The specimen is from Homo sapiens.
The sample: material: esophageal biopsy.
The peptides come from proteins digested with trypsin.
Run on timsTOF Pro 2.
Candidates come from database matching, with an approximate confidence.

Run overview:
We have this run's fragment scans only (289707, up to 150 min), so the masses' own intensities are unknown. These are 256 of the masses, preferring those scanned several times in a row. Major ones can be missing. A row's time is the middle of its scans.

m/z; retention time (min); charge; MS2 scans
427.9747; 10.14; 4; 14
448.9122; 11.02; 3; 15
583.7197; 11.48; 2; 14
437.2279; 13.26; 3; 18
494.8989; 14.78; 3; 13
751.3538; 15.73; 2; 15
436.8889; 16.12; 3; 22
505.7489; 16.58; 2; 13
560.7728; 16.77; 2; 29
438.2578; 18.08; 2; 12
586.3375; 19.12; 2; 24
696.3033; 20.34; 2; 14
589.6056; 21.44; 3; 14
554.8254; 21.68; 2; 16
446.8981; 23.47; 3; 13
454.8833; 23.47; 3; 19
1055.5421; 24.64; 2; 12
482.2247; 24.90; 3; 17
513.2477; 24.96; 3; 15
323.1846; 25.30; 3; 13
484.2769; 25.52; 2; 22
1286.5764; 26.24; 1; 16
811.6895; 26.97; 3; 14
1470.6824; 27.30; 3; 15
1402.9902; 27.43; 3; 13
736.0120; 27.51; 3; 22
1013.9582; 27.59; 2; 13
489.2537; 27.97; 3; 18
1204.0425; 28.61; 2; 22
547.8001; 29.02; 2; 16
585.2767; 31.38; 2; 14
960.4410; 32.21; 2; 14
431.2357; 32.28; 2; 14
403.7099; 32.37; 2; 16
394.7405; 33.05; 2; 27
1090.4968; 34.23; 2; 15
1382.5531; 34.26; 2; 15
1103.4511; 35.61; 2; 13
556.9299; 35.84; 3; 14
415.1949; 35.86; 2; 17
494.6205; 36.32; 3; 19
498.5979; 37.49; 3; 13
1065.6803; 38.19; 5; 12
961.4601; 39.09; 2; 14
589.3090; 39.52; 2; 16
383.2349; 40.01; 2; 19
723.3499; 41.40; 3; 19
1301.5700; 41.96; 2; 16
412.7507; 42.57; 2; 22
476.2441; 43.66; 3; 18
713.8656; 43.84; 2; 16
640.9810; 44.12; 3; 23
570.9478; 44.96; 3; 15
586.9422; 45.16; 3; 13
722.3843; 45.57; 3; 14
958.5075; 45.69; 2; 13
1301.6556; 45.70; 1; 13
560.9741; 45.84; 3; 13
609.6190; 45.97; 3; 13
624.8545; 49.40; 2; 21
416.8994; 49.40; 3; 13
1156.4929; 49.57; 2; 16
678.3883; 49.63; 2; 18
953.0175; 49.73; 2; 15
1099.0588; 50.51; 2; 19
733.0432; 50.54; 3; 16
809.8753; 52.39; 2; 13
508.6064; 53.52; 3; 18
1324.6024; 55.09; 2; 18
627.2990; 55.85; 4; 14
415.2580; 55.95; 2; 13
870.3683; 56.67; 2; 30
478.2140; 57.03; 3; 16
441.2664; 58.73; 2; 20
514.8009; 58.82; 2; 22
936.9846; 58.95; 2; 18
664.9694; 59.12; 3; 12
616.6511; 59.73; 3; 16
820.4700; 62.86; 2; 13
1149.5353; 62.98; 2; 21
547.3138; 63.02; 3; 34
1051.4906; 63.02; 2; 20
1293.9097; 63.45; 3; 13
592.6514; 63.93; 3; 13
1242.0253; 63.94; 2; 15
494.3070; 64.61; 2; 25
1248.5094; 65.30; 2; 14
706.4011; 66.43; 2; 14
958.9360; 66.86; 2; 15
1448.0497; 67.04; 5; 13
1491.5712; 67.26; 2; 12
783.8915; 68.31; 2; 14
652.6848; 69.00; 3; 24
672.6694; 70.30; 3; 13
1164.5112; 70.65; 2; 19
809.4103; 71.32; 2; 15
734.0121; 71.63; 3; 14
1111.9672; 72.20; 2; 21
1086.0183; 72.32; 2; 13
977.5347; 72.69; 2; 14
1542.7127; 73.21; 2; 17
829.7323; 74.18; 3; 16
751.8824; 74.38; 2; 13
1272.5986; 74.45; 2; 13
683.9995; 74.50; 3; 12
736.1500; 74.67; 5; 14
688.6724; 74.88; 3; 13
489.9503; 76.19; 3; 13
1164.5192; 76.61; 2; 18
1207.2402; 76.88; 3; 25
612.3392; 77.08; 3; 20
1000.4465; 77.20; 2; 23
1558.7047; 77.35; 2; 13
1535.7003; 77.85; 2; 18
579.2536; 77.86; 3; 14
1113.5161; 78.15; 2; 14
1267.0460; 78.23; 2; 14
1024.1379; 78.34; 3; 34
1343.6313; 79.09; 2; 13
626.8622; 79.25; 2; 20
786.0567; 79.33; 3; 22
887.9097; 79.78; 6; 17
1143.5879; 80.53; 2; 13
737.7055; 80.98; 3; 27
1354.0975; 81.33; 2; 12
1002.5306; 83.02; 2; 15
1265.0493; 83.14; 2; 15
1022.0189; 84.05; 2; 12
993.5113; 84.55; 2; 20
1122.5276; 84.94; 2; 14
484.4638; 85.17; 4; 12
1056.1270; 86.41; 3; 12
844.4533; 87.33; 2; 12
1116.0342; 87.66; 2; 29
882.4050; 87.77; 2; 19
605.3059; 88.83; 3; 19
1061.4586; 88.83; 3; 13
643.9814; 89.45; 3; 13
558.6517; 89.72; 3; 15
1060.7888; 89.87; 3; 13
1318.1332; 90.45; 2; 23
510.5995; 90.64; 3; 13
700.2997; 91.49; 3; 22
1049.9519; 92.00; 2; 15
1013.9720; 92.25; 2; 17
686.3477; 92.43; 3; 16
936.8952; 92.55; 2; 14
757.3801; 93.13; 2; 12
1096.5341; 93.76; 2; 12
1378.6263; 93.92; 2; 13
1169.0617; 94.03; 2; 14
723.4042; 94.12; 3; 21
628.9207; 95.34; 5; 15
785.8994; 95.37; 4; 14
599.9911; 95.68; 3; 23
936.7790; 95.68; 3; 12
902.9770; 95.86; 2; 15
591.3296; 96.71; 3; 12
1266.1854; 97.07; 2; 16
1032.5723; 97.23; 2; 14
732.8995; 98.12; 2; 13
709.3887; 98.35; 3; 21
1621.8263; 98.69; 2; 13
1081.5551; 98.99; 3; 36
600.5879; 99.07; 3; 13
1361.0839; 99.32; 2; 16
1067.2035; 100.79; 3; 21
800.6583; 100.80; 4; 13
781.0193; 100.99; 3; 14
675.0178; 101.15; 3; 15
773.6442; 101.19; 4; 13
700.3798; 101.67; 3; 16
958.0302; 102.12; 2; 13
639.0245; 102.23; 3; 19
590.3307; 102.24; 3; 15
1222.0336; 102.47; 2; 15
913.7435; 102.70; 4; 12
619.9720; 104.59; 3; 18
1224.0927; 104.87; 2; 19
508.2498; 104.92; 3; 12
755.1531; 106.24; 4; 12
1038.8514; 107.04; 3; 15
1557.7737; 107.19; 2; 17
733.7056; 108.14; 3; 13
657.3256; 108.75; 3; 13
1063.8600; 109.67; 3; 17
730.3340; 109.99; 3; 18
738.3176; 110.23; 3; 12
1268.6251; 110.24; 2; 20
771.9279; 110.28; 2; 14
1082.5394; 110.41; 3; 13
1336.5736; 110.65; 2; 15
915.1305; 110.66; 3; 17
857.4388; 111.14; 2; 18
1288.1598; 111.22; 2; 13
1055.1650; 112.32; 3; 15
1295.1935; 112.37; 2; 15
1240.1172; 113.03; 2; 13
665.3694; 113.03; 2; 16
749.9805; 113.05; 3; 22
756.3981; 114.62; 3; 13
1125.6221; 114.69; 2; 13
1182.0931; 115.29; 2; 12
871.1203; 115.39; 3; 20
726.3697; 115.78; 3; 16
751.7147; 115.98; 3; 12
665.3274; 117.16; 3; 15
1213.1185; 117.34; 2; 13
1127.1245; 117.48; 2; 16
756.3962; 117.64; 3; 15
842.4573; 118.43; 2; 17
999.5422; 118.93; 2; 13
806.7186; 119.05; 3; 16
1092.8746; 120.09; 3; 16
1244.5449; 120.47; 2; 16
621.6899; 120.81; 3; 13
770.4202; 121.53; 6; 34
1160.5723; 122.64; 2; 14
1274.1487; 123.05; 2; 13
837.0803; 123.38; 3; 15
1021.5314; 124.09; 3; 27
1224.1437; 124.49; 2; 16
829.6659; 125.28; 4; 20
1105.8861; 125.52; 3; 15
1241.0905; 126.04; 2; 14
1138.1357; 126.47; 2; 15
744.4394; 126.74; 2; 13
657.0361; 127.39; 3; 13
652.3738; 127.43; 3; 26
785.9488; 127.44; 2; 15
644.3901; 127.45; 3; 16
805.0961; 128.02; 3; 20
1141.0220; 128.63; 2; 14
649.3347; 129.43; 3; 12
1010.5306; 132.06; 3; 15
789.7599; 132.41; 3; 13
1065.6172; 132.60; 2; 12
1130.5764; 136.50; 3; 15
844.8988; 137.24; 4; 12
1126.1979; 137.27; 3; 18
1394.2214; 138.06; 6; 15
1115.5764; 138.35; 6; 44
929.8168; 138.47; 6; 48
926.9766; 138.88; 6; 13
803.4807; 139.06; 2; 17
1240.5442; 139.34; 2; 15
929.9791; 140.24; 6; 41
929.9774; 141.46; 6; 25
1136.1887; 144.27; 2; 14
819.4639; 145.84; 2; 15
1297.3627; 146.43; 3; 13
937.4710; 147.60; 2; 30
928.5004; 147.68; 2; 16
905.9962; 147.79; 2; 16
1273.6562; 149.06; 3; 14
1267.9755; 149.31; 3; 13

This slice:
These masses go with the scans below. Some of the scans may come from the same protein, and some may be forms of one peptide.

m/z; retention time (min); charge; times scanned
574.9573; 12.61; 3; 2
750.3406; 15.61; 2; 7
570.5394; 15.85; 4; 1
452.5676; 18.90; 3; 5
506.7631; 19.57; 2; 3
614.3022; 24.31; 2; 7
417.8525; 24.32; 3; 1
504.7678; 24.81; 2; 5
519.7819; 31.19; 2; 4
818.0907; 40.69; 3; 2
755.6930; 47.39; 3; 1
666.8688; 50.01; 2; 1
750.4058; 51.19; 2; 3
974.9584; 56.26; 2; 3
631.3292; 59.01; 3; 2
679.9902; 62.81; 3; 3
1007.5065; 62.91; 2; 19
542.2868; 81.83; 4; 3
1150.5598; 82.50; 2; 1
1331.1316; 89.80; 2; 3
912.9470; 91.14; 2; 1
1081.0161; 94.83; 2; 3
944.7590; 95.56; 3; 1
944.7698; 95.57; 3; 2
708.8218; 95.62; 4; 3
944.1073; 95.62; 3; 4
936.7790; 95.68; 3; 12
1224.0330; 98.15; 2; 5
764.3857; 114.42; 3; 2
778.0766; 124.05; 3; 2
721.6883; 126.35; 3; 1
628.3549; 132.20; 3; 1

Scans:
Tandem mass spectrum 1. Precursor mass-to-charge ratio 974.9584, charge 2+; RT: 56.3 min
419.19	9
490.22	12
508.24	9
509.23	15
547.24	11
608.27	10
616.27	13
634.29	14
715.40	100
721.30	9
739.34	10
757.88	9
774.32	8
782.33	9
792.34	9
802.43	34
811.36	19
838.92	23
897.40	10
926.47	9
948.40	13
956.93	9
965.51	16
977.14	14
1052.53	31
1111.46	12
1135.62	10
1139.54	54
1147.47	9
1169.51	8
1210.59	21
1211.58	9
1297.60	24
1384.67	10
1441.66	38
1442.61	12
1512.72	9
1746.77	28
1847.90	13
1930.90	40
Candidate peptides:
1. TTSFAGSSASSYSPSEAALK	0.99
Ion assignments:
419.19	9	b4-H2O
490.22	12	b5-H2O
508.24	9	b5
509.23	15	?
547.24	11	b6-H2O
608.27	10	?
616.27	13	?
634.29	14	b7-H2O
715.40	100	y7
721.30	9	?
739.34	10	b8
757.88	9	?
774.32	8	?
782.33	9	?
792.34	9	b9-H2O
802.43	34	y8
811.36	19	?
838.92	23	?
897.40	10	b10
926.47	9	?
948.40	13	?
956.93	9	?
965.51	16	y9
977.14	14	?
1052.53	31	y10
1111.46	12	?
1135.62	10	?
1139.54	54	y11
1147.47	9	b12
1169.51	8	?
1210.59	21	y12
1211.58	9	?
1297.60	24	y13
1384.67	10	y14
1441.66	38	y15
1442.61	12	?
1512.72	9	y16
1746.77	28	?
1847.90	13	y19
1930.90	40	?

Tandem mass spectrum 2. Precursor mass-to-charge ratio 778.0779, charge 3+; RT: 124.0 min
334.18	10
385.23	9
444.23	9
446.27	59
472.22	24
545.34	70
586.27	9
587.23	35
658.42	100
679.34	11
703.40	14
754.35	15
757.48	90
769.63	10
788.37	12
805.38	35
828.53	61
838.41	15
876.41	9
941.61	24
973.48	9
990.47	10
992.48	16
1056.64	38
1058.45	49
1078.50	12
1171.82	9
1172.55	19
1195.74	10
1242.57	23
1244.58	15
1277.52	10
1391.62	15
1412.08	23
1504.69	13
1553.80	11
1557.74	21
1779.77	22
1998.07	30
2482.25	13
Candidate peptides:
1. SFVPNM[Oxidation]IGGASQADLAVLVISAR	0.90
Ion assignments:
334.18	10	?
385.23	9	?
444.23	9	?
446.27	59	y4
472.22	24	int PNM[Oxidation]I
545.34	70	y5
586.27	9	?
587.23	35	?
658.42	100	y6
679.34	11	?
703.40	14	?
754.35	15	?
757.48	90	y7
769.63	10	?
788.37	12	b7-NH3
805.38	35	b7
828.53	61	y8
838.41	15	?
876.41	9	?
941.61	24	y9
973.48	9	?
990.47	10	b10
992.48	16	?
1056.64	38	y10
1058.45	49	?
1078.50	12	?
1171.82	9	?
1172.55	19	?
1195.74	10	?
1242.57	23	?
1244.58	15	?
1277.52	10	?
1391.62	15	b14
1412.08	23	?
1504.69	13	b15
1553.80	11	?
1557.74	21	b16-H2O
1779.77	22	?
1998.07	30	?
2482.25	13	?

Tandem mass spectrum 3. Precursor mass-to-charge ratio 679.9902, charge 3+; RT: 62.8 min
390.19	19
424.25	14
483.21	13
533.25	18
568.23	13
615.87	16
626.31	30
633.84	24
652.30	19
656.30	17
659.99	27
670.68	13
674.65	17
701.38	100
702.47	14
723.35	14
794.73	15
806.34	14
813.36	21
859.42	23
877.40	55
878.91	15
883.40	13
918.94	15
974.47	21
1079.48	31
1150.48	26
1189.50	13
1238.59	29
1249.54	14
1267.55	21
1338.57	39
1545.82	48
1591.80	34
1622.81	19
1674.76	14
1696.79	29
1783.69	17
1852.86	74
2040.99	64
Candidate peptides:
1. GQVGGQVSVEVDSAPGTDLAK and an aluminium ion in place of three protons (+23.958 Da), position not fixed by the fragments	0.40
Ion assignments:
390.19	19	?
424.25	14	?
483.21	13	?
533.25	18	?
568.23	13	?
615.87	16	?
626.31	30	?
633.84	24	?
652.30	19	?
656.30	17	?
659.99	27	?
670.68	13	?
674.65	17	?
701.38	100	y7
702.47	14	?
723.35	14	?
794.73	15	?
806.34	14	?
813.36	21	?
859.42	23	?
877.40	55	y18^2
878.91	15	?
883.40	13	?
918.94	15	?
974.47	21	y10
1079.48	31	?
1150.48	26	?
1189.50	13	?
1238.59	29	?
1249.54	14	?
1267.55	21	?
1338.57	39	?
1545.82	48	?
1591.80	34	?
1622.81	19	?
1674.76	14	?
1696.79	29	y17
1783.69	17	?
1852.86	74	y19
2040.99	64	?

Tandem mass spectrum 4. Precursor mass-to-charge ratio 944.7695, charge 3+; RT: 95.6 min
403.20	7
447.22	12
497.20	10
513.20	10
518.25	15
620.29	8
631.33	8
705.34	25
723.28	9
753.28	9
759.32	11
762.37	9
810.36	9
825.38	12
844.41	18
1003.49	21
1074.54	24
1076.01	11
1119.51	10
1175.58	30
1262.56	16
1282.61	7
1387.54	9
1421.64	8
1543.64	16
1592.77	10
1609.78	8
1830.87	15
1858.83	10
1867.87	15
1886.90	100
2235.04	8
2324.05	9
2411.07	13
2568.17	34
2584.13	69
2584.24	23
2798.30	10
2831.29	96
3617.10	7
Candidate peptides: no reliable match

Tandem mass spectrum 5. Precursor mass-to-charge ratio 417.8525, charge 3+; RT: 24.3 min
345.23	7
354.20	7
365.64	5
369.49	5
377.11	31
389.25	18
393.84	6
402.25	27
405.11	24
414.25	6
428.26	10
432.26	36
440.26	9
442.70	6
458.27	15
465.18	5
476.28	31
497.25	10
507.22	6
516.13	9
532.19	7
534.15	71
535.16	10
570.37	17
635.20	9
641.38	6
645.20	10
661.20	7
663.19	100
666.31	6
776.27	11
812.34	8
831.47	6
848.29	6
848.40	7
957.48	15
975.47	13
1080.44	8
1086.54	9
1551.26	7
Candidate peptides:
1. NHEEEISTLR plus an aluminium ion in place of three protons (+23.958 Da), site not determined	0.90
Ion assignments:
345.23	7	?
354.20	7	?
365.64	5	?
369.49	5	?
377.11	31	a3
389.25	18	y3
393.84	6	?
402.25	27	?
405.11	24	b3
414.25	6	?
428.26	10	?
432.26	36	?
440.26	9	?
442.70	6	?
458.27	15	y4-H2O
465.18	5	?
476.28	31	y4
497.25	10	?
507.22	6	?
516.13	9	b4-H2O
532.19	7	?
534.15	71	b4
535.16	10	?
570.37	17	?
635.20	9	a5
641.38	6	?
645.20	10	?
661.20	7	?
663.19	100	b5
666.31	6	?
776.27	11	b6
812.34	8	?
831.47	6	?
848.29	6	?
848.40	7	?
957.48	15	?
975.47	13	?
1080.44	8	?
1086.54	9	?
1551.26	7	?

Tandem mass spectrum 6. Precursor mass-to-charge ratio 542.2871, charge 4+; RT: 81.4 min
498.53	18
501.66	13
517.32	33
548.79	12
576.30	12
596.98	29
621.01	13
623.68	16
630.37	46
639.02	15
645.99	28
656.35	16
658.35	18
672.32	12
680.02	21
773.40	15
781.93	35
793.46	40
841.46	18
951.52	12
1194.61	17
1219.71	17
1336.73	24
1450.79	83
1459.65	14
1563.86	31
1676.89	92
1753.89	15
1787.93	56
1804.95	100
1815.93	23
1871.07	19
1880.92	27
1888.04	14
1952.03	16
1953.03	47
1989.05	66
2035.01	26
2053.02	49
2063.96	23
Candidate peptides:
1. ITM[Oxidation]QNLNDRLASYLDKVR	0.45
2. LTM[Oxidation]QNLNDRLASYLDKVR	0.45
Ion assignments (first sequence):
498.53	18	?
501.66	13	?
517.32	33	y4
548.79	12	?
576.30	12	?
596.98	29	?
621.01	13	?
623.68	16	?
630.37	46	?
639.02	15	?
645.99	28	?
656.35	16	?
658.35	18	?
672.32	12	?
680.02	21	?
773.40	15	?
781.93	35	y13^2
793.46	40	y6
841.46	18	?
951.52	12	y8
1194.61	17	?
1219.71	17	?
1336.73	24	?
1450.79	83	?
1459.65	14	?
1563.86	31	?
1676.89	92	y14
1753.89	15	?
1787.93	56	y15-NH3
1804.95	100	y15
1815.93	23	?
1871.07	19	?
1880.92	27	?
1888.04	14	?
1952.03	16	y16
1953.03	47	?
1989.05	66	?
2035.01	26	y17-H2O
2053.02	49	y17
2063.96	23	?

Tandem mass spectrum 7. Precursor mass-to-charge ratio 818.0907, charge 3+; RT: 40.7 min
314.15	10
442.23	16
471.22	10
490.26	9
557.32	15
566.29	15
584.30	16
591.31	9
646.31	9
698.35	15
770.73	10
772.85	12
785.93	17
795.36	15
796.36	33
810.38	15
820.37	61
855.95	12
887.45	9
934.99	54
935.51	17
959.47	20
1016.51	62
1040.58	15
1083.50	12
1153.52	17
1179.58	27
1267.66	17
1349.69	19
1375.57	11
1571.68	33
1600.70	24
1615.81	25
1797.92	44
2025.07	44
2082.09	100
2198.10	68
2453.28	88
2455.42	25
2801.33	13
Candidate peptides:
1. AALDGGVASAASPESKPSPGTKGQLR	0.60
Ion assignments:
314.15	10	?
442.23	16	int PESK
471.22	10	?
490.26	9	?
557.32	15	?
566.29	15	b7-H2O
584.30	16	b7
591.31	9	?
646.31	9	?
698.35	15	?
770.73	10	?
772.85	12	?
785.93	17	?
795.36	15	?
796.36	33	?
810.38	15	?
820.37	61	?
855.95	12	y17^2
887.45	9	?
934.99	54	y19^2
935.51	17	?
959.47	20	?
1016.51	62	?
1040.58	15	y10
1083.50	12	?
1153.52	17	?
1179.58	27	b14-H2O
1267.66	17	?
1349.69	19	?
1375.57	11	?
1571.68	33	?
1600.70	24	?
1615.81	25	?
1797.92	44	y18
2025.07	44	y21
2082.09	100	y22
2198.10	68	?
2453.28	88	?
2455.42	25	?
2801.33	13	?

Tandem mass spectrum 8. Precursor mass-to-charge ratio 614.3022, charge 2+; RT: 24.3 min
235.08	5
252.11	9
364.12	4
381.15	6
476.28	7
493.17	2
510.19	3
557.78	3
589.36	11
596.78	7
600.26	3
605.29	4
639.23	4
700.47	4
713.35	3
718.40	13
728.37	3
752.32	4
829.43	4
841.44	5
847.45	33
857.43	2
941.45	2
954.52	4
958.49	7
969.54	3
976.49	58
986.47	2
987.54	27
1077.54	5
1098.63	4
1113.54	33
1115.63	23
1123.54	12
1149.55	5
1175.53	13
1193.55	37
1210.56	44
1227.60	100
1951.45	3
Against scan 5, this peptide measures about 23.95 Da lighter. Recurring here: scan 5's y4. Moved by the same mass: scan 5's b3 to 381.15, b4 to 510.19, b5 to 639.23, b6 to 752.32.
Candidate peptides:
1. NHEEEISTLR	0.99
Ion assignments:
235.08	5	b2-NH3
252.11	9	b2
364.12	4	b3-NH3
381.15	6	b3
476.28	7	y4
493.17	2	b4-NH3
510.19	3	b4
557.78	3	?
589.36	11	y5
596.78	7	?
600.26	3	?
605.29	4	parent-H2O^2
639.23	4	b5
700.47	4	?
713.35	3	?
718.40	13	y6
728.37	3	?
752.32	4	b6
829.43	4	y7-H2O
841.44	5	?
847.45	33	y7
857.43	2	?
941.45	2	?
954.52	4	?
958.49	7	y8-H2O
969.54	3	?
976.49	58	y8
986.47	2	?
987.54	27	?
1077.54	5	?
1098.63	4	?
1113.54	33	y9
1115.63	23	?
1123.54	12	?
1149.55	5	?
1175.53	13	?
1193.55	37	?
1210.56	44	?
1227.60	100	?
1951.45	3	?

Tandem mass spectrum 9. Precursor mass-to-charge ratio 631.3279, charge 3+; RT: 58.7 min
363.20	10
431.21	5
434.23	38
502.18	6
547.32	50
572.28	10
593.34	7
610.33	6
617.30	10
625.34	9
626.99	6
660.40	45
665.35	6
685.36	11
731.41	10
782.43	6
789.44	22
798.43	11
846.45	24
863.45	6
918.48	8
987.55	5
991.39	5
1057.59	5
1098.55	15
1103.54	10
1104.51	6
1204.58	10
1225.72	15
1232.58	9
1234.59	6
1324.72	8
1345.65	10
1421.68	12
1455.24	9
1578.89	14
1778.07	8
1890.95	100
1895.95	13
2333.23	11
Candidate peptides:
1. LKTQM[Oxidation]LDQEELLASTR	0.99
Ion assignments:
363.20	10	y3
431.21	5	?
434.23	38	y4
502.18	6	?
547.32	50	y5
572.28	10	y10-H2O^2
593.34	7	?
610.33	6	?
617.30	10	?
625.34	9	?
626.99	6	?
660.40	45	y6
665.35	6	?
685.36	11	?
731.41	10	b6
782.43	6	b7-CH4SO
789.44	22	y7
798.43	11	?
846.45	24	b7
863.45	6	?
918.48	8	y8
987.55	5	?
991.39	5	?
1057.59	5	?
1098.55	15	?
1103.54	10	b9
1104.51	6	?
1204.58	10	a10
1225.72	15	?
1232.58	9	b10
1234.59	6	?
1324.72	8	?
1345.65	10	b11
1421.68	12	y12
1455.24	9	?
1578.89	14	?
1778.07	8	?
1890.95	100	?
1895.95	13	?
2333.23	11	?

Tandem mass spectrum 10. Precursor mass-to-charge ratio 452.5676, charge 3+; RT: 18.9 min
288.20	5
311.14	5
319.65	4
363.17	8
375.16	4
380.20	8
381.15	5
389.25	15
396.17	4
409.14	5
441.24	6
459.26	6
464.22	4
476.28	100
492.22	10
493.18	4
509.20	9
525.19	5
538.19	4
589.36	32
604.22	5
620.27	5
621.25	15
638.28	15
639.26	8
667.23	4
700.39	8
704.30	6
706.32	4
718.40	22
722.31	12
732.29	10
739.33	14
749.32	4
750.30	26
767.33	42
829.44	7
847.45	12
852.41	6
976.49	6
Relative to scan 8, this peptide measures about 128.09 Da heavier. Shared peaks include scan 8's y4, y5, y6, y7 and y8. Moved by the same mass: that scan's b2 to 380.20 (b3 here), b4 to 638.28 (b5 here), b5 to 767.33 (b6 here).
Candidate peptides:
1. KNHEEEISTLR	0.99
Ion assignments:
288.20	5	y2
311.14	5	?
319.65	4	b5^2
363.17	8	b3-NH3
375.16	4	b6-H2O^2
380.20	8	b3
381.15	5	?
389.25	15	y3
396.17	4	?
409.14	5	?
441.24	6	?
459.26	6	?
464.22	4	?
476.28	100	y4
492.22	10	b4-NH3
493.18	4	?
509.20	9	?
525.19	5	int HEEE
538.19	4	?
589.36	32	y5
604.22	5	?
620.27	5	b5-H2O
621.25	15	?
638.28	15	b5
639.26	8	?
667.23	4	?
700.39	8	y6-H2O
704.30	6	?
706.32	4	?
718.40	22	y6
722.31	12	?
732.29	10	?
739.33	14	a6
749.32	4	b6-H2O
750.30	26	b6-NH3
767.33	42	b6
829.44	7	y7-H2O
847.45	12	y7
852.41	6	?
976.49	6	y8

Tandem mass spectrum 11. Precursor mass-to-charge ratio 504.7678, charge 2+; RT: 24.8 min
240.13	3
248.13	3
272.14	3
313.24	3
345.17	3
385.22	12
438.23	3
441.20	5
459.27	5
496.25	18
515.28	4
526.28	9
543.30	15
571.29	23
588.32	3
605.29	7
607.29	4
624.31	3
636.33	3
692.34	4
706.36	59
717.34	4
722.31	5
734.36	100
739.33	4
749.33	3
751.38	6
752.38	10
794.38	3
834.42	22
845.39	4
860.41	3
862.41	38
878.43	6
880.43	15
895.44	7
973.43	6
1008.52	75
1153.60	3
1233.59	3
Candidate peptides:
1. IRDWYQK	0.99
Ion assignments:
240.13	3	?
248.13	3	?
272.14	3	?
313.24	3	?
345.17	3	?
385.22	12	b3
438.23	3	y3
441.20	5	?
459.27	5	?
496.25	18	parent-NH3^2
515.28	4	?
526.28	9	?
543.30	15	a4
571.29	23	b4
588.32	3	?
605.29	7	?
607.29	4	y4-NH3
624.31	3	y4
636.33	3	?
692.34	4	?
706.36	59	a5
717.34	4	b5-NH3
722.31	5	y5-NH3
734.36	100	b5
739.33	4	y5
749.33	3	?
751.38	6	?
752.38	10	?
794.38	3	?
834.42	22	a6
845.39	4	b6-NH3
860.41	3	?
862.41	38	b6
878.43	6	?
880.43	15	?
895.44	7	y6
973.43	6	?
1008.52	75	parent
1153.60	3	?
1233.59	3	?

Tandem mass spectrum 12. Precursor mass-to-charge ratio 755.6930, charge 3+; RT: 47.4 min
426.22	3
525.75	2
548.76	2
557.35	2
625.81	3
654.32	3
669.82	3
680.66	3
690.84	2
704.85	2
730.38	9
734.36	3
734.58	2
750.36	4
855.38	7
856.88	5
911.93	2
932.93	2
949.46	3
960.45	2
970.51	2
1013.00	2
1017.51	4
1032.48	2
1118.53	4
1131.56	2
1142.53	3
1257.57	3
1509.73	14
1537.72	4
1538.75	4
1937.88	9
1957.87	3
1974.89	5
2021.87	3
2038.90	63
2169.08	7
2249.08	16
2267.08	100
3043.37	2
Candidate peptides:
1. LITDLQDQNQKM[Oxidation]M[Oxidation]LEQER	0.90
Ion assignments:
426.22	3	?
525.75	2	?
548.76	2	y8^2
557.35	2	?
625.81	3	?
654.32	3	?
669.82	3	y10^2
680.66	3	?
690.84	2	?
704.85	2	?
730.38	9	?
734.36	3	?
734.58	2	?
750.36	4	?
855.38	7	y13^2
856.88	5	?
911.93	2	y14^2
932.93	2	?
949.46	3	?
960.45	2	y15-H2O^2
970.51	2	?
1013.00	2	?
1017.51	4	?
1032.48	2	?
1118.53	4	?
1131.56	2	?
1142.53	3	?
1257.57	3	?
1509.73	14	?
1537.72	4	?
1538.75	4	?
1937.88	9	y15
1957.87	3	?
1974.89	5	?
2021.87	3	y16-NH3
2038.90	63	y16
2169.08	7	?
2249.08	16	?
2267.08	100	?
3043.37	2	?

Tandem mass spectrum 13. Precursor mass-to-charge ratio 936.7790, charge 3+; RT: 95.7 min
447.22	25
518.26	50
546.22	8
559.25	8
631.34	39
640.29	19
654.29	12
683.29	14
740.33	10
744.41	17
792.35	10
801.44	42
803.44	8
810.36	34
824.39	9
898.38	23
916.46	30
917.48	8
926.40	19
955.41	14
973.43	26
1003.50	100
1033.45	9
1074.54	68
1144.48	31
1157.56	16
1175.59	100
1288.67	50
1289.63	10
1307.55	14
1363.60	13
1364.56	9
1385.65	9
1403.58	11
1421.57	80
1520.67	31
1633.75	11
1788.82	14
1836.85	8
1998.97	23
Candidate peptides:
1. FVSSSSSGAYGGGYGGVLTASDGLLAGNEK	0.99
Ion assignments:
447.22	25	y4
518.26	50	y5
546.22	8	?
559.25	8	?
631.34	39	y6
640.29	19	?
654.29	12	?
683.29	14	?
740.33	10	?
744.41	17	y7
792.35	10	b9-H2O
801.44	42	y8
803.44	8	?
810.36	34	b9
824.39	9	?
898.38	23	?
916.46	30	y9
917.48	8	?
926.40	19	?
955.41	14	b10-H2O
973.43	26	b10
1003.50	100	y10
1033.45	9	?
1074.54	68	y11
1144.48	31	b13
1157.56	16	y12-H2O
1175.59	100	y12
1288.67	50	y13
1289.63	10	?
1307.55	14	b14
1363.60	13	?
1364.56	9	b15
1385.65	9	?
1403.58	11	b16-H2O
1421.57	80	b16
1520.67	31	b17
1633.75	11	b18
1788.82	14	?
1836.85	8	?
1998.97	23	y21

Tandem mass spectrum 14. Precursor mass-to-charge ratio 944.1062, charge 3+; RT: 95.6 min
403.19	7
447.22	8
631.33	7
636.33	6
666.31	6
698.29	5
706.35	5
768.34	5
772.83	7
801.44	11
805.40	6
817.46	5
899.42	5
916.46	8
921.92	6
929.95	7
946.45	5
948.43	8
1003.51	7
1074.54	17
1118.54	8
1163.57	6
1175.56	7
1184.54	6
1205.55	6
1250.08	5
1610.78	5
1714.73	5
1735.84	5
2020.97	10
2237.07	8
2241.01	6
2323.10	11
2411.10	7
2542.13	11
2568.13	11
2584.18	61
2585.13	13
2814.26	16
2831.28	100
Candidate peptides: no confident match

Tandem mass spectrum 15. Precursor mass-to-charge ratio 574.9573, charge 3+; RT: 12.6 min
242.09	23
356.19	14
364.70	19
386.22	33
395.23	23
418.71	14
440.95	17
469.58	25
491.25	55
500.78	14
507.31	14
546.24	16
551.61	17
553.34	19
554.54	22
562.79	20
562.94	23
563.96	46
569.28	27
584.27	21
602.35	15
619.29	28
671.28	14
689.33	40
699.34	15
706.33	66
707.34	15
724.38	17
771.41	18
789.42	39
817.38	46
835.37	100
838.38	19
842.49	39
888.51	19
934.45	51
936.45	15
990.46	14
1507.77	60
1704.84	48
Candidate peptides:
1. AM[Oxidation]SKANSEVAQWRTK	0.90
Ion assignments:
242.09	23	?
356.19	14	?
364.70	19	?
386.22	33	y6-H2O^2
395.23	23	y6^2
418.71	14	?
440.95	17	?
469.58	25	?
491.25	55	?
500.78	14	y8-NH3^2
507.31	14	?
546.24	16	?
551.61	17	?
553.34	19	?
554.54	22	?
562.79	20	?
562.94	23	?
563.96	46	?
569.28	27	parent-NH3^3
584.27	21	?
602.35	15	?
619.29	28	b6
671.28	14	?
689.33	40	?
699.34	15	?
706.33	66	b7
707.34	15	?
724.38	17	?
771.41	18	y6-H2O
789.42	39	y6
817.38	46	?
835.37	100	b8
838.38	19	?
842.49	39	?
888.51	19	y7
934.45	51	b9
936.45	15	?
990.46	14	?
1507.77	60	?
1704.84	48	?

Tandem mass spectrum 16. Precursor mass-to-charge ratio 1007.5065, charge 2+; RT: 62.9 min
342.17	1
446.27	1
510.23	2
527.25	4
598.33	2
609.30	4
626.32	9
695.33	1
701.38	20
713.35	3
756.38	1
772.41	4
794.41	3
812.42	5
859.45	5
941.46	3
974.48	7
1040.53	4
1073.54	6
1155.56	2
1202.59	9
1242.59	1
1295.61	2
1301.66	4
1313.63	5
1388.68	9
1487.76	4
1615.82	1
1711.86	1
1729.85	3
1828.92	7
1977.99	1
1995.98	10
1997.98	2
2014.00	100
Candidate peptides:
1. GQVGGQVSVEVDSAPGTDLAK	0.99
Ion assignments:
342.17	1	b4
446.27	1	?
510.23	2	?
527.25	4	b6
598.33	2	a7
609.30	4	b7-NH3
626.32	9	b7
695.33	1	?
701.38	20	y7
713.35	3	b8
756.38	1	?
772.41	4	y8
794.41	3	b9-H2O
812.42	5	b9
859.45	5	y9
941.46	3	b10
974.48	7	y10
1040.53	4	b11
1073.54	6	y11
1155.56	2	b12
1202.59	9	y12
1242.59	1	b13
1295.61	2	b14-H2O
1301.66	4	y13
1313.63	5	b14
1388.68	9	y14
1487.76	4	y15
1615.82	1	y16
1711.86	1	?
1729.85	3	y18
1828.92	7	y19
1977.99	1	?
1995.98	10	?
1997.98	2	?
2014.00	100	parent

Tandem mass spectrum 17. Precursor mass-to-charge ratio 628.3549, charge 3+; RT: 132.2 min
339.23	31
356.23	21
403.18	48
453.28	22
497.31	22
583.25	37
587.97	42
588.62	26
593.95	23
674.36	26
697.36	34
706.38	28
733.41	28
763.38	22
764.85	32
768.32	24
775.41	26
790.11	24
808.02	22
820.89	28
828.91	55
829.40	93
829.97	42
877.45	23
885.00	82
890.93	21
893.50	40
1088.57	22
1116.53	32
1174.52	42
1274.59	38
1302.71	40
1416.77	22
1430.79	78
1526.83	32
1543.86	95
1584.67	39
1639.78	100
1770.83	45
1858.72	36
Candidate peptides:
1. GGKIPIRWTAPEAIAFR	0.90
Ion assignments:
339.23	31	?
356.23	21	b4
403.18	48	?
453.28	22	b5
497.31	22	?
583.25	37	?
587.97	42	?
588.62	26	?
593.95	23	?
674.36	26	?
697.36	34	?
706.38	28	y6
733.41	28	?
763.38	22	?
764.85	32	?
768.32	24	?
775.41	26	?
790.11	24	?
808.02	22	?
820.89	28	?
828.91	55	?
829.40	93	?
829.97	42	?
877.45	23	?
885.00	82	y15^2
890.93	21	?
893.50	40	?
1088.57	22	?
1116.53	32	?
1174.52	42	?
1274.59	38	?
1302.71	40	?
1416.77	22	?
1430.79	78	y12
1526.83	32	?
1543.86	95	b15-H2O
1584.67	39	?
1639.78	100	?
1770.83	45	?
1858.72	36	?

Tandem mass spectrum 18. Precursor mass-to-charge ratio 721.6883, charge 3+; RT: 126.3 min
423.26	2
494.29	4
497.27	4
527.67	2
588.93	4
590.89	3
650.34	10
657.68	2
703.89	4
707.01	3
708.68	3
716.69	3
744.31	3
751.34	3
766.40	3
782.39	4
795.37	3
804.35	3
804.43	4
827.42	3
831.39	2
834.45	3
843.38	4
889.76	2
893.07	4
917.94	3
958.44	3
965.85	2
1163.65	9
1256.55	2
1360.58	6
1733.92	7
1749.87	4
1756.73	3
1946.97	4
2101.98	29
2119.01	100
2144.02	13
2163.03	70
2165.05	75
Candidate peptides:
1. TDLEM[Oxidation]QIEGLKEELAYLK plus an aluminium ion in place of three protons (+23.958 Da), site not determined	0.40
Ion assignments:
423.26	2	y3
494.29	4	y4
497.27	4	?
527.67	2	?
588.93	4	?
590.89	3	?
650.34	10	?
657.68	2	?
703.89	4	?
707.01	3	?
708.68	3	?
716.69	3	?
744.31	3	?
751.34	3	?
766.40	3	?
782.39	4	?
795.37	3	?
804.35	3	?
804.43	4	?
827.42	3	?
831.39	2	?
834.45	3	?
843.38	4	?
889.76	2	?
893.07	4	?
917.94	3	?
958.44	3	?
965.85	2	?
1163.65	9	y10
1256.55	2	?
1360.58	6	?
1733.92	7	?
1749.87	4	?
1756.73	3	?
1946.97	4	y16
2101.98	29	?
2119.01	100	?
2144.02	13	?
2163.03	70	?
2165.05	75	?

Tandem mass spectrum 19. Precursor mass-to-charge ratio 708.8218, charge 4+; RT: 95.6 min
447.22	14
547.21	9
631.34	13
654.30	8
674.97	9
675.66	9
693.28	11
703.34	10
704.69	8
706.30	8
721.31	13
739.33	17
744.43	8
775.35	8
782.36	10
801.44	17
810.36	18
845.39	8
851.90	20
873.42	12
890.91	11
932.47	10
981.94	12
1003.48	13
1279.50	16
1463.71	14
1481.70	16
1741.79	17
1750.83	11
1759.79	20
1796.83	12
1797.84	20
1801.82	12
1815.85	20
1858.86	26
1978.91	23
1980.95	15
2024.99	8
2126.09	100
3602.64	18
Candidate peptides:
1. FVSSSSSGAYGGGYGGVLTASDGLLAGNEK with an aluminium ion in place of three protons (+23.958 Da); the site is not settled	0.40
Ion assignments:
447.22	14	y4
547.21	9	?
631.34	13	y6
654.30	8	?
674.97	9	?
675.66	9	?
693.28	11	?
703.34	10	?
704.69	8	?
706.30	8	?
721.31	13	b8-H2O
739.33	17	b8
744.43	8	y7
775.35	8	?
782.36	10	?
801.44	17	y8
810.36	18	b9
845.39	8	?
851.90	20	?
873.42	12	y18^2
890.91	11	?
932.47	10	?
981.94	12	?
1003.48	13	?
1279.50	16	?
1463.71	14	?
1481.70	16	?
1741.79	17	?
1750.83	11	?
1759.79	20	?
1796.83	12	?
1797.84	20	?
1801.82	12	?
1815.85	20	?
1858.86	26	?
1978.91	23	?
1980.95	15	?
2024.99	8	?
2126.09	100	?
3602.64	18	?

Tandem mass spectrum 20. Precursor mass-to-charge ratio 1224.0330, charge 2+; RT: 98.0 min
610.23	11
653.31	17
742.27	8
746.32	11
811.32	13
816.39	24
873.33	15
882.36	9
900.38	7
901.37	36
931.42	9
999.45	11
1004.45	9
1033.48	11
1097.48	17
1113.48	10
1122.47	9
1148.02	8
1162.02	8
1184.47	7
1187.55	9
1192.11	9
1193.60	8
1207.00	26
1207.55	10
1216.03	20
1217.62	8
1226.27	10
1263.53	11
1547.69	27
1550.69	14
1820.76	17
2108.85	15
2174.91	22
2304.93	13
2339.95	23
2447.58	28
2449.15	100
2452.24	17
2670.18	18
Candidate peptides:
1. VYINYYDM[Oxidation]NAANVGW[Trp->Kynurenin]NNSTFA	0.35
Ion assignments:
610.23	11	?
653.31	17	?
742.27	8	?
746.32	11	?
811.32	13	?
816.39	24	b6
873.33	15	?
882.36	9	y8-H2O
900.38	7	y8
901.37	36	?
931.42	9	b7
999.45	11	y9
1004.45	9	?
1033.48	11	?
1097.48	17	?
1113.48	10	y10
1122.47	9	?
1148.02	8	?
1162.02	8	?
1184.47	7	?
1187.55	9	?
1192.11	9	?
1193.60	8	?
1207.00	26	?
1207.55	10	?
1216.03	20	?
1217.62	8	?
1226.27	10	?
1263.53	11	b10
1547.69	27	b13
1550.69	14	?
1820.76	17	?
2108.85	15	?
2174.91	22	?
2304.93	13	?
2339.95	23	?
2447.58	28	?
2449.15	100	?
2452.24	17	?
2670.18	18	?

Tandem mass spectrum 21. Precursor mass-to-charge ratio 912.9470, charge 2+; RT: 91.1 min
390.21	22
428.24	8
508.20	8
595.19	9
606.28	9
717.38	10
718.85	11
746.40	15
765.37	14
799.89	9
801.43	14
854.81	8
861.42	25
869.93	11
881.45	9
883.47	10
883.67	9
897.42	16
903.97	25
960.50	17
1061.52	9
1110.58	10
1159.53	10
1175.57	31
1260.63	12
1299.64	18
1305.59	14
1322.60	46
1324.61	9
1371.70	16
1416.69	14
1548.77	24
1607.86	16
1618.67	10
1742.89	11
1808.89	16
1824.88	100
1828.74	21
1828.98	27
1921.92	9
Candidate peptides:
1. EFILM[Oxidation]GGTVDTVELER	0.90
Ion assignments:
390.21	22	b3
428.24	8	?
508.20	8	?
595.19	9	?
606.28	9	?
717.38	10	?
718.85	11	?
746.40	15	y6
765.37	14	?
799.89	9	?
801.43	14	?
854.81	8	?
861.42	25	y7
869.93	11	?
881.45	9	?
883.47	10	?
883.67	9	?
897.42	16	?
903.97	25	?
960.50	17	y8
1061.52	9	y9
1110.58	10	?
1159.53	10	?
1175.57	31	y11
1260.63	12	?
1299.64	18	?
1305.59	14	y12-NH3
1322.60	46	y12
1324.61	9	?
1371.70	16	y13-CH4SO
1416.69	14	?
1548.77	24	y14
1607.86	16	?
1618.67	10	?
1742.89	11	?
1808.89	16	?
1824.88	100	parent
1828.74	21	?
1828.98	27	?
1921.92	9	?

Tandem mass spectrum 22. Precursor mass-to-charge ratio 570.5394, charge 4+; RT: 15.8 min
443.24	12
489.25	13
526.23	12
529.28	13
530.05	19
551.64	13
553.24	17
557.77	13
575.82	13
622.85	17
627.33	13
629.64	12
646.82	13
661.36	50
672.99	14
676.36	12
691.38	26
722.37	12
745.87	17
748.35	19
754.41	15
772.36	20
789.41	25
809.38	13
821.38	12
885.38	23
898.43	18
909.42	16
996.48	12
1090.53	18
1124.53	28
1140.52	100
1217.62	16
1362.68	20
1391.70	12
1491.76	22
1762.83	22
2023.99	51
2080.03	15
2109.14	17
Candidate peptides:
1. VHEM[Oxidation]EKEHLNKVQTANEVK	0.60
Ion assignments:
443.24	12	?
489.25	13	?
526.23	12	?
529.28	13	?
530.05	19	?
551.64	13	?
553.24	17	?
557.77	13	?
575.82	13	?
622.85	17	?
627.33	13	?
629.64	12	?
646.82	13	?
661.36	50	y6
672.99	14	?
676.36	12	?
691.38	26	?
722.37	12	?
745.87	17	b12^2
748.35	19	?
754.41	15	?
772.36	20	?
789.41	25	y7
809.38	13	?
821.38	12	?
885.38	23	?
898.43	18	?
909.42	16	?
996.48	12	?
1090.53	18	y18^2
1124.53	28	?
1140.52	100	?
1217.62	16	?
1362.68	20	?
1391.70	12	b11
1491.76	22	y13-H2O
1762.83	22	?
2023.99	51	?
2080.03	15	?
2109.14	17	?

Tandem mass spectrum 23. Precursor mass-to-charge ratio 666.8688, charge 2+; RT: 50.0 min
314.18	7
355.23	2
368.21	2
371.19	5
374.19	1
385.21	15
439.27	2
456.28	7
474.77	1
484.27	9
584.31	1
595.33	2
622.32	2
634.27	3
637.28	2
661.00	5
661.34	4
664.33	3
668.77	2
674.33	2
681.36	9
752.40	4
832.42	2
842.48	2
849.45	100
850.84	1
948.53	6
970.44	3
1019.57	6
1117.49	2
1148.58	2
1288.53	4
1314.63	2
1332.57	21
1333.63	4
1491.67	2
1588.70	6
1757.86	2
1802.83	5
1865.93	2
Candidate peptides:
1. ALEAVPAPPASGPR	0.90
Ion assignments:
314.18	7	?
355.23	2	?
368.21	2	?
371.19	5	?
374.19	1	?
385.21	15	b4
439.27	2	?
456.28	7	a5
474.77	1	y10^2
484.27	9	b5
584.31	1	y6
595.33	2	?
622.32	2	?
634.27	3	?
637.28	2	?
661.00	5	?
661.34	4	?
664.33	3	y7-NH3
668.77	2	?
674.33	2	?
681.36	9	y7
752.40	4	y8
832.42	2	y9-NH3
842.48	2	?
849.45	100	y9
850.84	1	?
948.53	6	y10
970.44	3	?
1019.57	6	y11
1117.49	2	?
1148.58	2	y12
1288.53	4	?
1314.63	2	?
1332.57	21	?
1333.63	4	?
1491.67	2	?
1588.70	6	?
1757.86	2	?
1802.83	5	?
1865.93	2	?

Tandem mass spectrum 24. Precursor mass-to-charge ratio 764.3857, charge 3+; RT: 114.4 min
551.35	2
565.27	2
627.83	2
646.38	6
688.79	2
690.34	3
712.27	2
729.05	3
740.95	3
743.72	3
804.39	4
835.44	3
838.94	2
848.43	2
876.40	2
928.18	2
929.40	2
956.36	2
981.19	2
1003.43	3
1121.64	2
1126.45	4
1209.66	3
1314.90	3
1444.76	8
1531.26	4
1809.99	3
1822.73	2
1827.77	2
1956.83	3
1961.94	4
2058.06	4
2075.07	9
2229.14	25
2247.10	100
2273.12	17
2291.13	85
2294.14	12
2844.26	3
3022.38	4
Candidate peptides:
1. TDLEM[Oxidation]QIEGLKEELAYLKK and an aluminium ion in place of three protons (+23.958 Da), position not fixed by the fragments	0.40
Ion assignments:
551.35	2	y4
565.27	2	?
627.83	2	?
646.38	6	y11^2
688.79	2	?
690.34	3	?
712.27	2	?
729.05	3	?
740.95	3	?
743.72	3	?
804.39	4	?
835.44	3	?
838.94	2	?
848.43	2	?
876.40	2	?
928.18	2	?
929.40	2	?
956.36	2	?
981.19	2	?
1003.43	3	?
1121.64	2	y9
1126.45	4	?
1209.66	3	?
1314.90	3	?
1444.76	8	y12
1531.26	4	?
1809.99	3	?
1822.73	2	?
1827.77	2	?
1956.83	3	?
1961.94	4	y16
2058.06	4	y17-NH3
2075.07	9	y17
2229.14	25	?
2247.10	100	?
2273.12	17	?
2291.13	85	parent
2294.14	12	?
2844.26	3	?
3022.38	4	?

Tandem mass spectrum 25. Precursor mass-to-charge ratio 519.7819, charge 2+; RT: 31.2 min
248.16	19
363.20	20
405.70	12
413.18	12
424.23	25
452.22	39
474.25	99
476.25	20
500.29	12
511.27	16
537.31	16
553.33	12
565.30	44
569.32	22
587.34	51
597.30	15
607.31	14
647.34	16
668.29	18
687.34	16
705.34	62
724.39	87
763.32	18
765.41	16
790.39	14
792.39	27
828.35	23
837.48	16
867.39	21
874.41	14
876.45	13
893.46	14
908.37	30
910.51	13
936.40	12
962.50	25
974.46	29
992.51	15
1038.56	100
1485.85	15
Candidate peptides:
1. SNLHLPETK	0.99
Ion assignments:
248.16	19	y2
363.20	20	?
405.70	12	?
413.18	12	?
424.23	25	a4
452.22	39	b4
474.25	99	y4
476.25	20	?
500.29	12	?
511.27	16	parent-NH3^2
537.31	16	a5
553.33	12	?
565.30	44	b5
569.32	22	y5-H2O
587.34	51	y5
597.30	15	?
607.31	14	?
647.34	16	?
668.29	18	?
687.34	16	?
705.34	62	?
724.39	87	y6
763.32	18	?
765.41	16	?
790.39	14	?
792.39	27	?
828.35	23	?
837.48	16	y7
867.39	21	?
874.41	14	?
876.45	13	?
893.46	14	?
908.37	30	?
910.51	13	?
936.40	12	?
962.50	25	?
974.46	29	?
992.51	15	?
1038.56	100	parent
1485.85	15	?

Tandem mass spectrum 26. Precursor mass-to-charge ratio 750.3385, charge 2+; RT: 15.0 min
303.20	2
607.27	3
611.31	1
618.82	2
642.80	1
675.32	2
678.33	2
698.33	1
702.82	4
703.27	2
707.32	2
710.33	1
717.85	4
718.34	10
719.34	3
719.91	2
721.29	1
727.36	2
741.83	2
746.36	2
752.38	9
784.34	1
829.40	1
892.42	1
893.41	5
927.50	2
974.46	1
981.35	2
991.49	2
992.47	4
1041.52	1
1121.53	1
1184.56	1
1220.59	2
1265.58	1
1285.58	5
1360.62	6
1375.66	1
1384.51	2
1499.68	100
Candidate peptides:
1. SQYEVM[Oxidation]AEQN[Deamidated]RK	0.65
2. SQYEVM[Oxidation]AEQ[Deamidated]NRK	0.20
Ion assignments (first sequence):
303.20	2	?
607.27	3	b5
611.31	1	?
618.82	2	?
642.80	1	?
675.32	2	?
678.33	2	?
698.33	1	?
702.82	4	?
703.27	2	?
707.32	2	?
710.33	1	?
717.85	4	?
718.34	10	?
719.34	3	?
719.91	2	?
721.29	1	?
727.36	2	?
741.83	2	?
746.36	2	?
752.38	9	?
784.34	1	?
829.40	1	y7-CH4SO
892.42	1	?
893.41	5	y7
927.50	2	?
974.46	1	y8-H2O
981.35	2	?
991.49	2	?
992.47	4	y8
1041.52	1	?
1121.53	1	?
1184.56	1	?
1220.59	2	?
1265.58	1	?
1285.58	5	?
1360.62	6	?
1375.66	1	?
1384.51	2	?
1499.68	100	?

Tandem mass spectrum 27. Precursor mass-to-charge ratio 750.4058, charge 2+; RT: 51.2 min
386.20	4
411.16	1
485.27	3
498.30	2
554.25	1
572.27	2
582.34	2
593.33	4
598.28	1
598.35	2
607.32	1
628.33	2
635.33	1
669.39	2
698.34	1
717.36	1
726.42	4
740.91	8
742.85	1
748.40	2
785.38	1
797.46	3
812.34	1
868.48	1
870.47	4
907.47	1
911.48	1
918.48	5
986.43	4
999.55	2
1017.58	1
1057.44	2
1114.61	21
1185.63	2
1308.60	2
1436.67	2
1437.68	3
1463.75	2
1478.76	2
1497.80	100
Candidate peptides:
1. VSGAAPVSIEAGSAVGK	0.90
Ion assignments:
386.20	4	b5
411.16	1	?
485.27	3	?
498.30	2	?
554.25	1	?
572.27	2	?
582.34	2	b7
593.33	4	y13^2
598.28	1	?
598.35	2	?
607.32	1	?
628.33	2	?
635.33	1	?
669.39	2	?
698.34	1	?
717.36	1	?
726.42	4	?
740.91	8	?
742.85	1	?
748.40	2	?
785.38	1	?
797.46	3	?
812.34	1	?
868.48	1	?
870.47	4	?
907.47	1	?
911.48	1	b10
918.48	5	y10
986.43	4	?
999.55	2	y11-H2O
1017.58	1	?
1057.44	2	?
1114.61	21	y12
1185.63	2	y13
1308.60	2	?
1436.67	2	?
1437.68	3	?
1463.75	2	?
1478.76	2	?
1497.80	100	?

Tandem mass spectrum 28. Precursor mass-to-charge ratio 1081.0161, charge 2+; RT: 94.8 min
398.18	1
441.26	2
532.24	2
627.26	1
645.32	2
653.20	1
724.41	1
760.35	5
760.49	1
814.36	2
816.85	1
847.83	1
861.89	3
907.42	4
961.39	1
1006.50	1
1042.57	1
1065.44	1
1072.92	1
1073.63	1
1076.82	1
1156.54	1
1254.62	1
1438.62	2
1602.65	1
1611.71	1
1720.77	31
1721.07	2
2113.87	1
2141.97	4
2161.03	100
Candidate peptides:
1. VLDIPGQDSETVFDIQNDR	0.90
Ion assignments:
398.18	1	?
441.26	2	b4
532.24	2	y4
627.26	1	?
645.32	2	y5
653.20	1	?
724.41	1	?
760.35	5	y6
760.49	1	?
814.36	2	?
816.85	1	?
847.83	1	?
861.89	3	?
907.42	4	y7
961.39	1	?
1006.50	1	y8
1042.57	1	?
1065.44	1	?
1072.92	1	?
1073.63	1	?
1076.82	1	?
1156.54	1	?
1254.62	1	b12
1438.62	2	y12
1602.65	1	?
1611.71	1	?
1720.77	31	y15
1721.07	2	?
2113.87	1	?
2141.97	4	?
2161.03	100	parent

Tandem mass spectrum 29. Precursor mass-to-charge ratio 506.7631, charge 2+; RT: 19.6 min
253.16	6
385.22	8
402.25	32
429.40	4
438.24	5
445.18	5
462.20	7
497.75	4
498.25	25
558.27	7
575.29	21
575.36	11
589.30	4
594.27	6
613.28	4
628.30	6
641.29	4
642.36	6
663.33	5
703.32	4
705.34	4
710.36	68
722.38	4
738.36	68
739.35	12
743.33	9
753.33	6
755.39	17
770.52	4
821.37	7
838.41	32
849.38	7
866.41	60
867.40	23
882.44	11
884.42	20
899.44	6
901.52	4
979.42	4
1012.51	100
Compared with scan 11, this peptide measures about 3.99 Da heavier. The peaks in common include that scan's b3 and y3. Shifted by that mass: that scan's b4 to 575.29, b5 to 738.36, b6 to 866.41, y4 to 628.30, y5 to 743.33.
Candidate peptides:
1. IRDW[Trp->Kynurenin]YQK	0.90
Ion assignments:
253.16	6	b2-NH3
385.22	8	b3
402.25	32	?
429.40	4	?
438.24	5	y3
445.18	5	?
462.20	7	int RDW[Trp->Kynurenin]
497.75	4	?
498.25	25	parent-NH3^2
558.27	7	b4-NH3
575.29	21	b4
575.36	11	?
589.30	4	?
594.27	6	?
613.28	4	?
628.30	6	y4
641.29	4	?
642.36	6	?
663.33	5	?
703.32	4	?
705.34	4	?
710.36	68	a5
722.38	4	?
738.36	68	b5
739.35	12	?
743.33	9	y5
753.33	6	?
755.39	17	?
770.52	4	?
821.37	7	?
838.41	32	?
849.38	7	b6-NH3
866.41	60	b6
867.40	23	?
882.44	11	?
884.42	20	?
899.44	6	y6
901.52	4	?
979.42	4	?
1012.51	100	?

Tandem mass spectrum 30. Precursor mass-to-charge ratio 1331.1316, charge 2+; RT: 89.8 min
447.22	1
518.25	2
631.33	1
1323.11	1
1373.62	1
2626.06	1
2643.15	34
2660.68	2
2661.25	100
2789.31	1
Against scan 13, this peptide measures about 147.07 Da lighter. The peaks in common include scan 13's y4, y5 and y6. Shifted by that mass: scan 13's b17 to 1373.62 (b16 here).
Candidate peptides:
1. VSSSSSGAYGGGYGGVLTASDGLLAGNEK	0.60
Ion assignments:
447.22	1	y4
518.25	2	y5
631.33	1	y6
1323.11	1	?
1373.62	1	b16
2626.06	1	?
2643.15	34	?
2660.68	2	?
2661.25	100	parent
2789.31	1	?

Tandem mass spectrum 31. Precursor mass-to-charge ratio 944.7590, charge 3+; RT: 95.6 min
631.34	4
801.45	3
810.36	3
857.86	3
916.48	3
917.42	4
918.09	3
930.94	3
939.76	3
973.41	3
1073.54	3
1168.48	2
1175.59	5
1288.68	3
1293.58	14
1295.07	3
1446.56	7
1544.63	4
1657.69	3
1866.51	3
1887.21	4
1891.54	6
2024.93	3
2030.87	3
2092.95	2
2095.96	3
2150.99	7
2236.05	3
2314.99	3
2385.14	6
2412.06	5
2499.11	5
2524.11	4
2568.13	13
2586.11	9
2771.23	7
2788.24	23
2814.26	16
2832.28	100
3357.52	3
Candidate peptides: unknown

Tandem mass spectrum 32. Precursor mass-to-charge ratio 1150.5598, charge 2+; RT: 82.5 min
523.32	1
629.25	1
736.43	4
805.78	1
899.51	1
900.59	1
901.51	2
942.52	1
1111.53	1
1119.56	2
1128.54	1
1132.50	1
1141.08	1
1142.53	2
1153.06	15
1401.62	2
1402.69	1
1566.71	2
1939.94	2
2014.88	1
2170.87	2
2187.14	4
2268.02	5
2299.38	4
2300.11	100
Candidate peptides:
1. LPLQANVYPM[Oxidation]TTM[Oxidation]AYIQDAK	0.60
Ion assignments:
523.32	1	b5
629.25	1	?
736.43	4	b7
805.78	1	?
899.51	1	b8
900.59	1	?
901.51	2	?
942.52	1	?
1111.53	1	?
1119.56	2	?
1128.54	1	?
1132.50	1	?
1141.08	1	?
1142.53	2	?
1153.06	15	?
1401.62	2	y12
1402.69	1	?
1566.71	2	?
1939.94	2	?
2014.88	1	?
2170.87	2	?
2187.14	4	?
2268.02	5	?
2299.38	4	?
2300.11	100	?

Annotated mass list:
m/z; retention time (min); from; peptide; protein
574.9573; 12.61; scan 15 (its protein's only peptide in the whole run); AM[Oxidation]SKANSEVAQWRTK; MYH1 (rests on one peptide)
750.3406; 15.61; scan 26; SQYEVM[Oxidation]AEQN[Deamidated]RK (uncertain); KRT19 (or a close relative), if the peptide is right
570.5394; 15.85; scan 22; VHEM[Oxidation]EKEHLNKVQTANEVK (uncertain); KIF5B, if the peptide is right
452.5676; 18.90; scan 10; KNHEEEISTLR; KRT19 (or a close relative)
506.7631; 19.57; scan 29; IRDW[Trp->Kynurenin]YQK; KRT19 (or a close relative)
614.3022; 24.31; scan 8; NHEEEISTLR; KRT19 (or a close relative)
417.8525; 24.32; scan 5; NHEEEISTLR with an aluminium ion in place of three protons (+23.958 Da); the site is not settled; KRT19 (or a close relative)
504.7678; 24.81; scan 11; IRDWYQK; KRT19 (or a close relative)
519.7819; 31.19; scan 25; SNLHLPETK; CRYBG1
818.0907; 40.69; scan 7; AALDGGVASAASPESKPSPGTKGQLR (uncertain); CRYBG1, if the peptide is right
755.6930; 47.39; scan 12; LITDLQDQNQKM[Oxidation]M[Oxidation]LEQER; KIF5B
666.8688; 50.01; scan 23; ALEAVPAPPASGPR; CRYBG1
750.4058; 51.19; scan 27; VSGAAPVSIEAGSAVGK; MUC20
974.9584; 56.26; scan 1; TTSFAGSSASSYSPSEAALK; MUC20
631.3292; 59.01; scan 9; LKTQM[Oxidation]LDQEELLASTR; KIF5B
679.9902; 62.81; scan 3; GQVGGQVSVEVDSAPGTDLAK + an aluminium ion in place of three protons (+23.958 Da) (site open) (only a guess); KRT19 (or a close relative), if the peptide is right
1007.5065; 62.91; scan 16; GQVGGQVSVEVDSAPGTDLAK; KRT19 (or a close relative)
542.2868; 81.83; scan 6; ITM[Oxidation]QNLNDRLASYLDKVR (I or L uncertain); KRT19 (or a close relative)
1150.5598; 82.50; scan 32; LPLQANVYPM[Oxidation]TTM[Oxidation]AYIQDAK (uncertain); MAN2A1, if the peptide is right
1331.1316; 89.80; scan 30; VSSSSSGAYGGGYGGVLTASDGLLAGNEK (uncertain); KRT19 (or a close relative), if the peptide is right
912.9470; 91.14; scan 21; EFILM[Oxidation]GGTVDTVELER; PMPCA
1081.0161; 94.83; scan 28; VLDIPGQDSETVFDIQNDR; PKN2
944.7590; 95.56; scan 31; unlabelled; -
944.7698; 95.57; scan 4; unlabelled; -
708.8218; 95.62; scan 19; FVSSSSSGAYGGGYGGVLTASDGLLAGNEK and an aluminium ion in place of three protons (+23.958 Da), position not fixed by the fragments (only a guess); KRT19 (or a close relative), if the peptide is right
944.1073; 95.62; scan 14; unlabelled; -
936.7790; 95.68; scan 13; FVSSSSSGAYGGGYGGVLTASDGLLAGNEK; KRT19 (or a close relative)
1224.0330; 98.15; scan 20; VYINYYDM[Oxidation]NAANVGW[Trp->Kynurenin]NNSTFA (only a guess); MIF, if the peptide is right
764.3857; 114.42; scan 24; TDLEM[Oxidation]QIEGLKEELAYLKK, carrying an aluminium ion in place of three protons (+23.958 Da) at an undetermined site (only a guess); KRT19 (or a close relative), if the peptide is right
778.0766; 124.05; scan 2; SFVPNM[Oxidation]IGGASQADLAVLVISAR; GSPT1 (or a close relative)
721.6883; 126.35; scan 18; TDLEM[Oxidation]QIEGLKEELAYLK plus an aluminium ion in place of three protons (+23.958 Da), site not determined (only a guess); KRT19 (or a close relative), if the peptide is right
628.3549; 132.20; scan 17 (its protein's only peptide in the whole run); GGKIPIRWTAPEAIAFR; EPHA8 (or a close relative) (rests on one peptide)

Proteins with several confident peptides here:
- Scans 1 and 27: 2 peptides of Mucin-20 (MUC20, Q8N307). These scans cover residues 546-582 of its 709 residues.
- Scans 5, 6, 8, 10, 11, 13, 16 and 29: 6 peptides of Keratin, type I cytoskeletal 19 (KRT19, P08727). These scans cover residues 52-99, 112-118 and 216-247 of its 400 residues. 1 of the peptides could also come from a close relative. Scans 3, 18, 19, 24, 26 and 30 may belong here too.
- Scans 9 and 12: 2 peptides of Kinesin-1 heavy chain (KIF5B, P33176). These scans cover residues 449-464 and 729-746 of its 963 residues. Scan 22 may belong here too.
- Scans 23 and 25: 2 peptides of Beta/gamma crystallin domain-containing protein 1 (CRYBG1, Q9Y4K1). These scans cover residues 521-534 and 1347-1355 of its 2131 residues. Scan 7 may belong here too.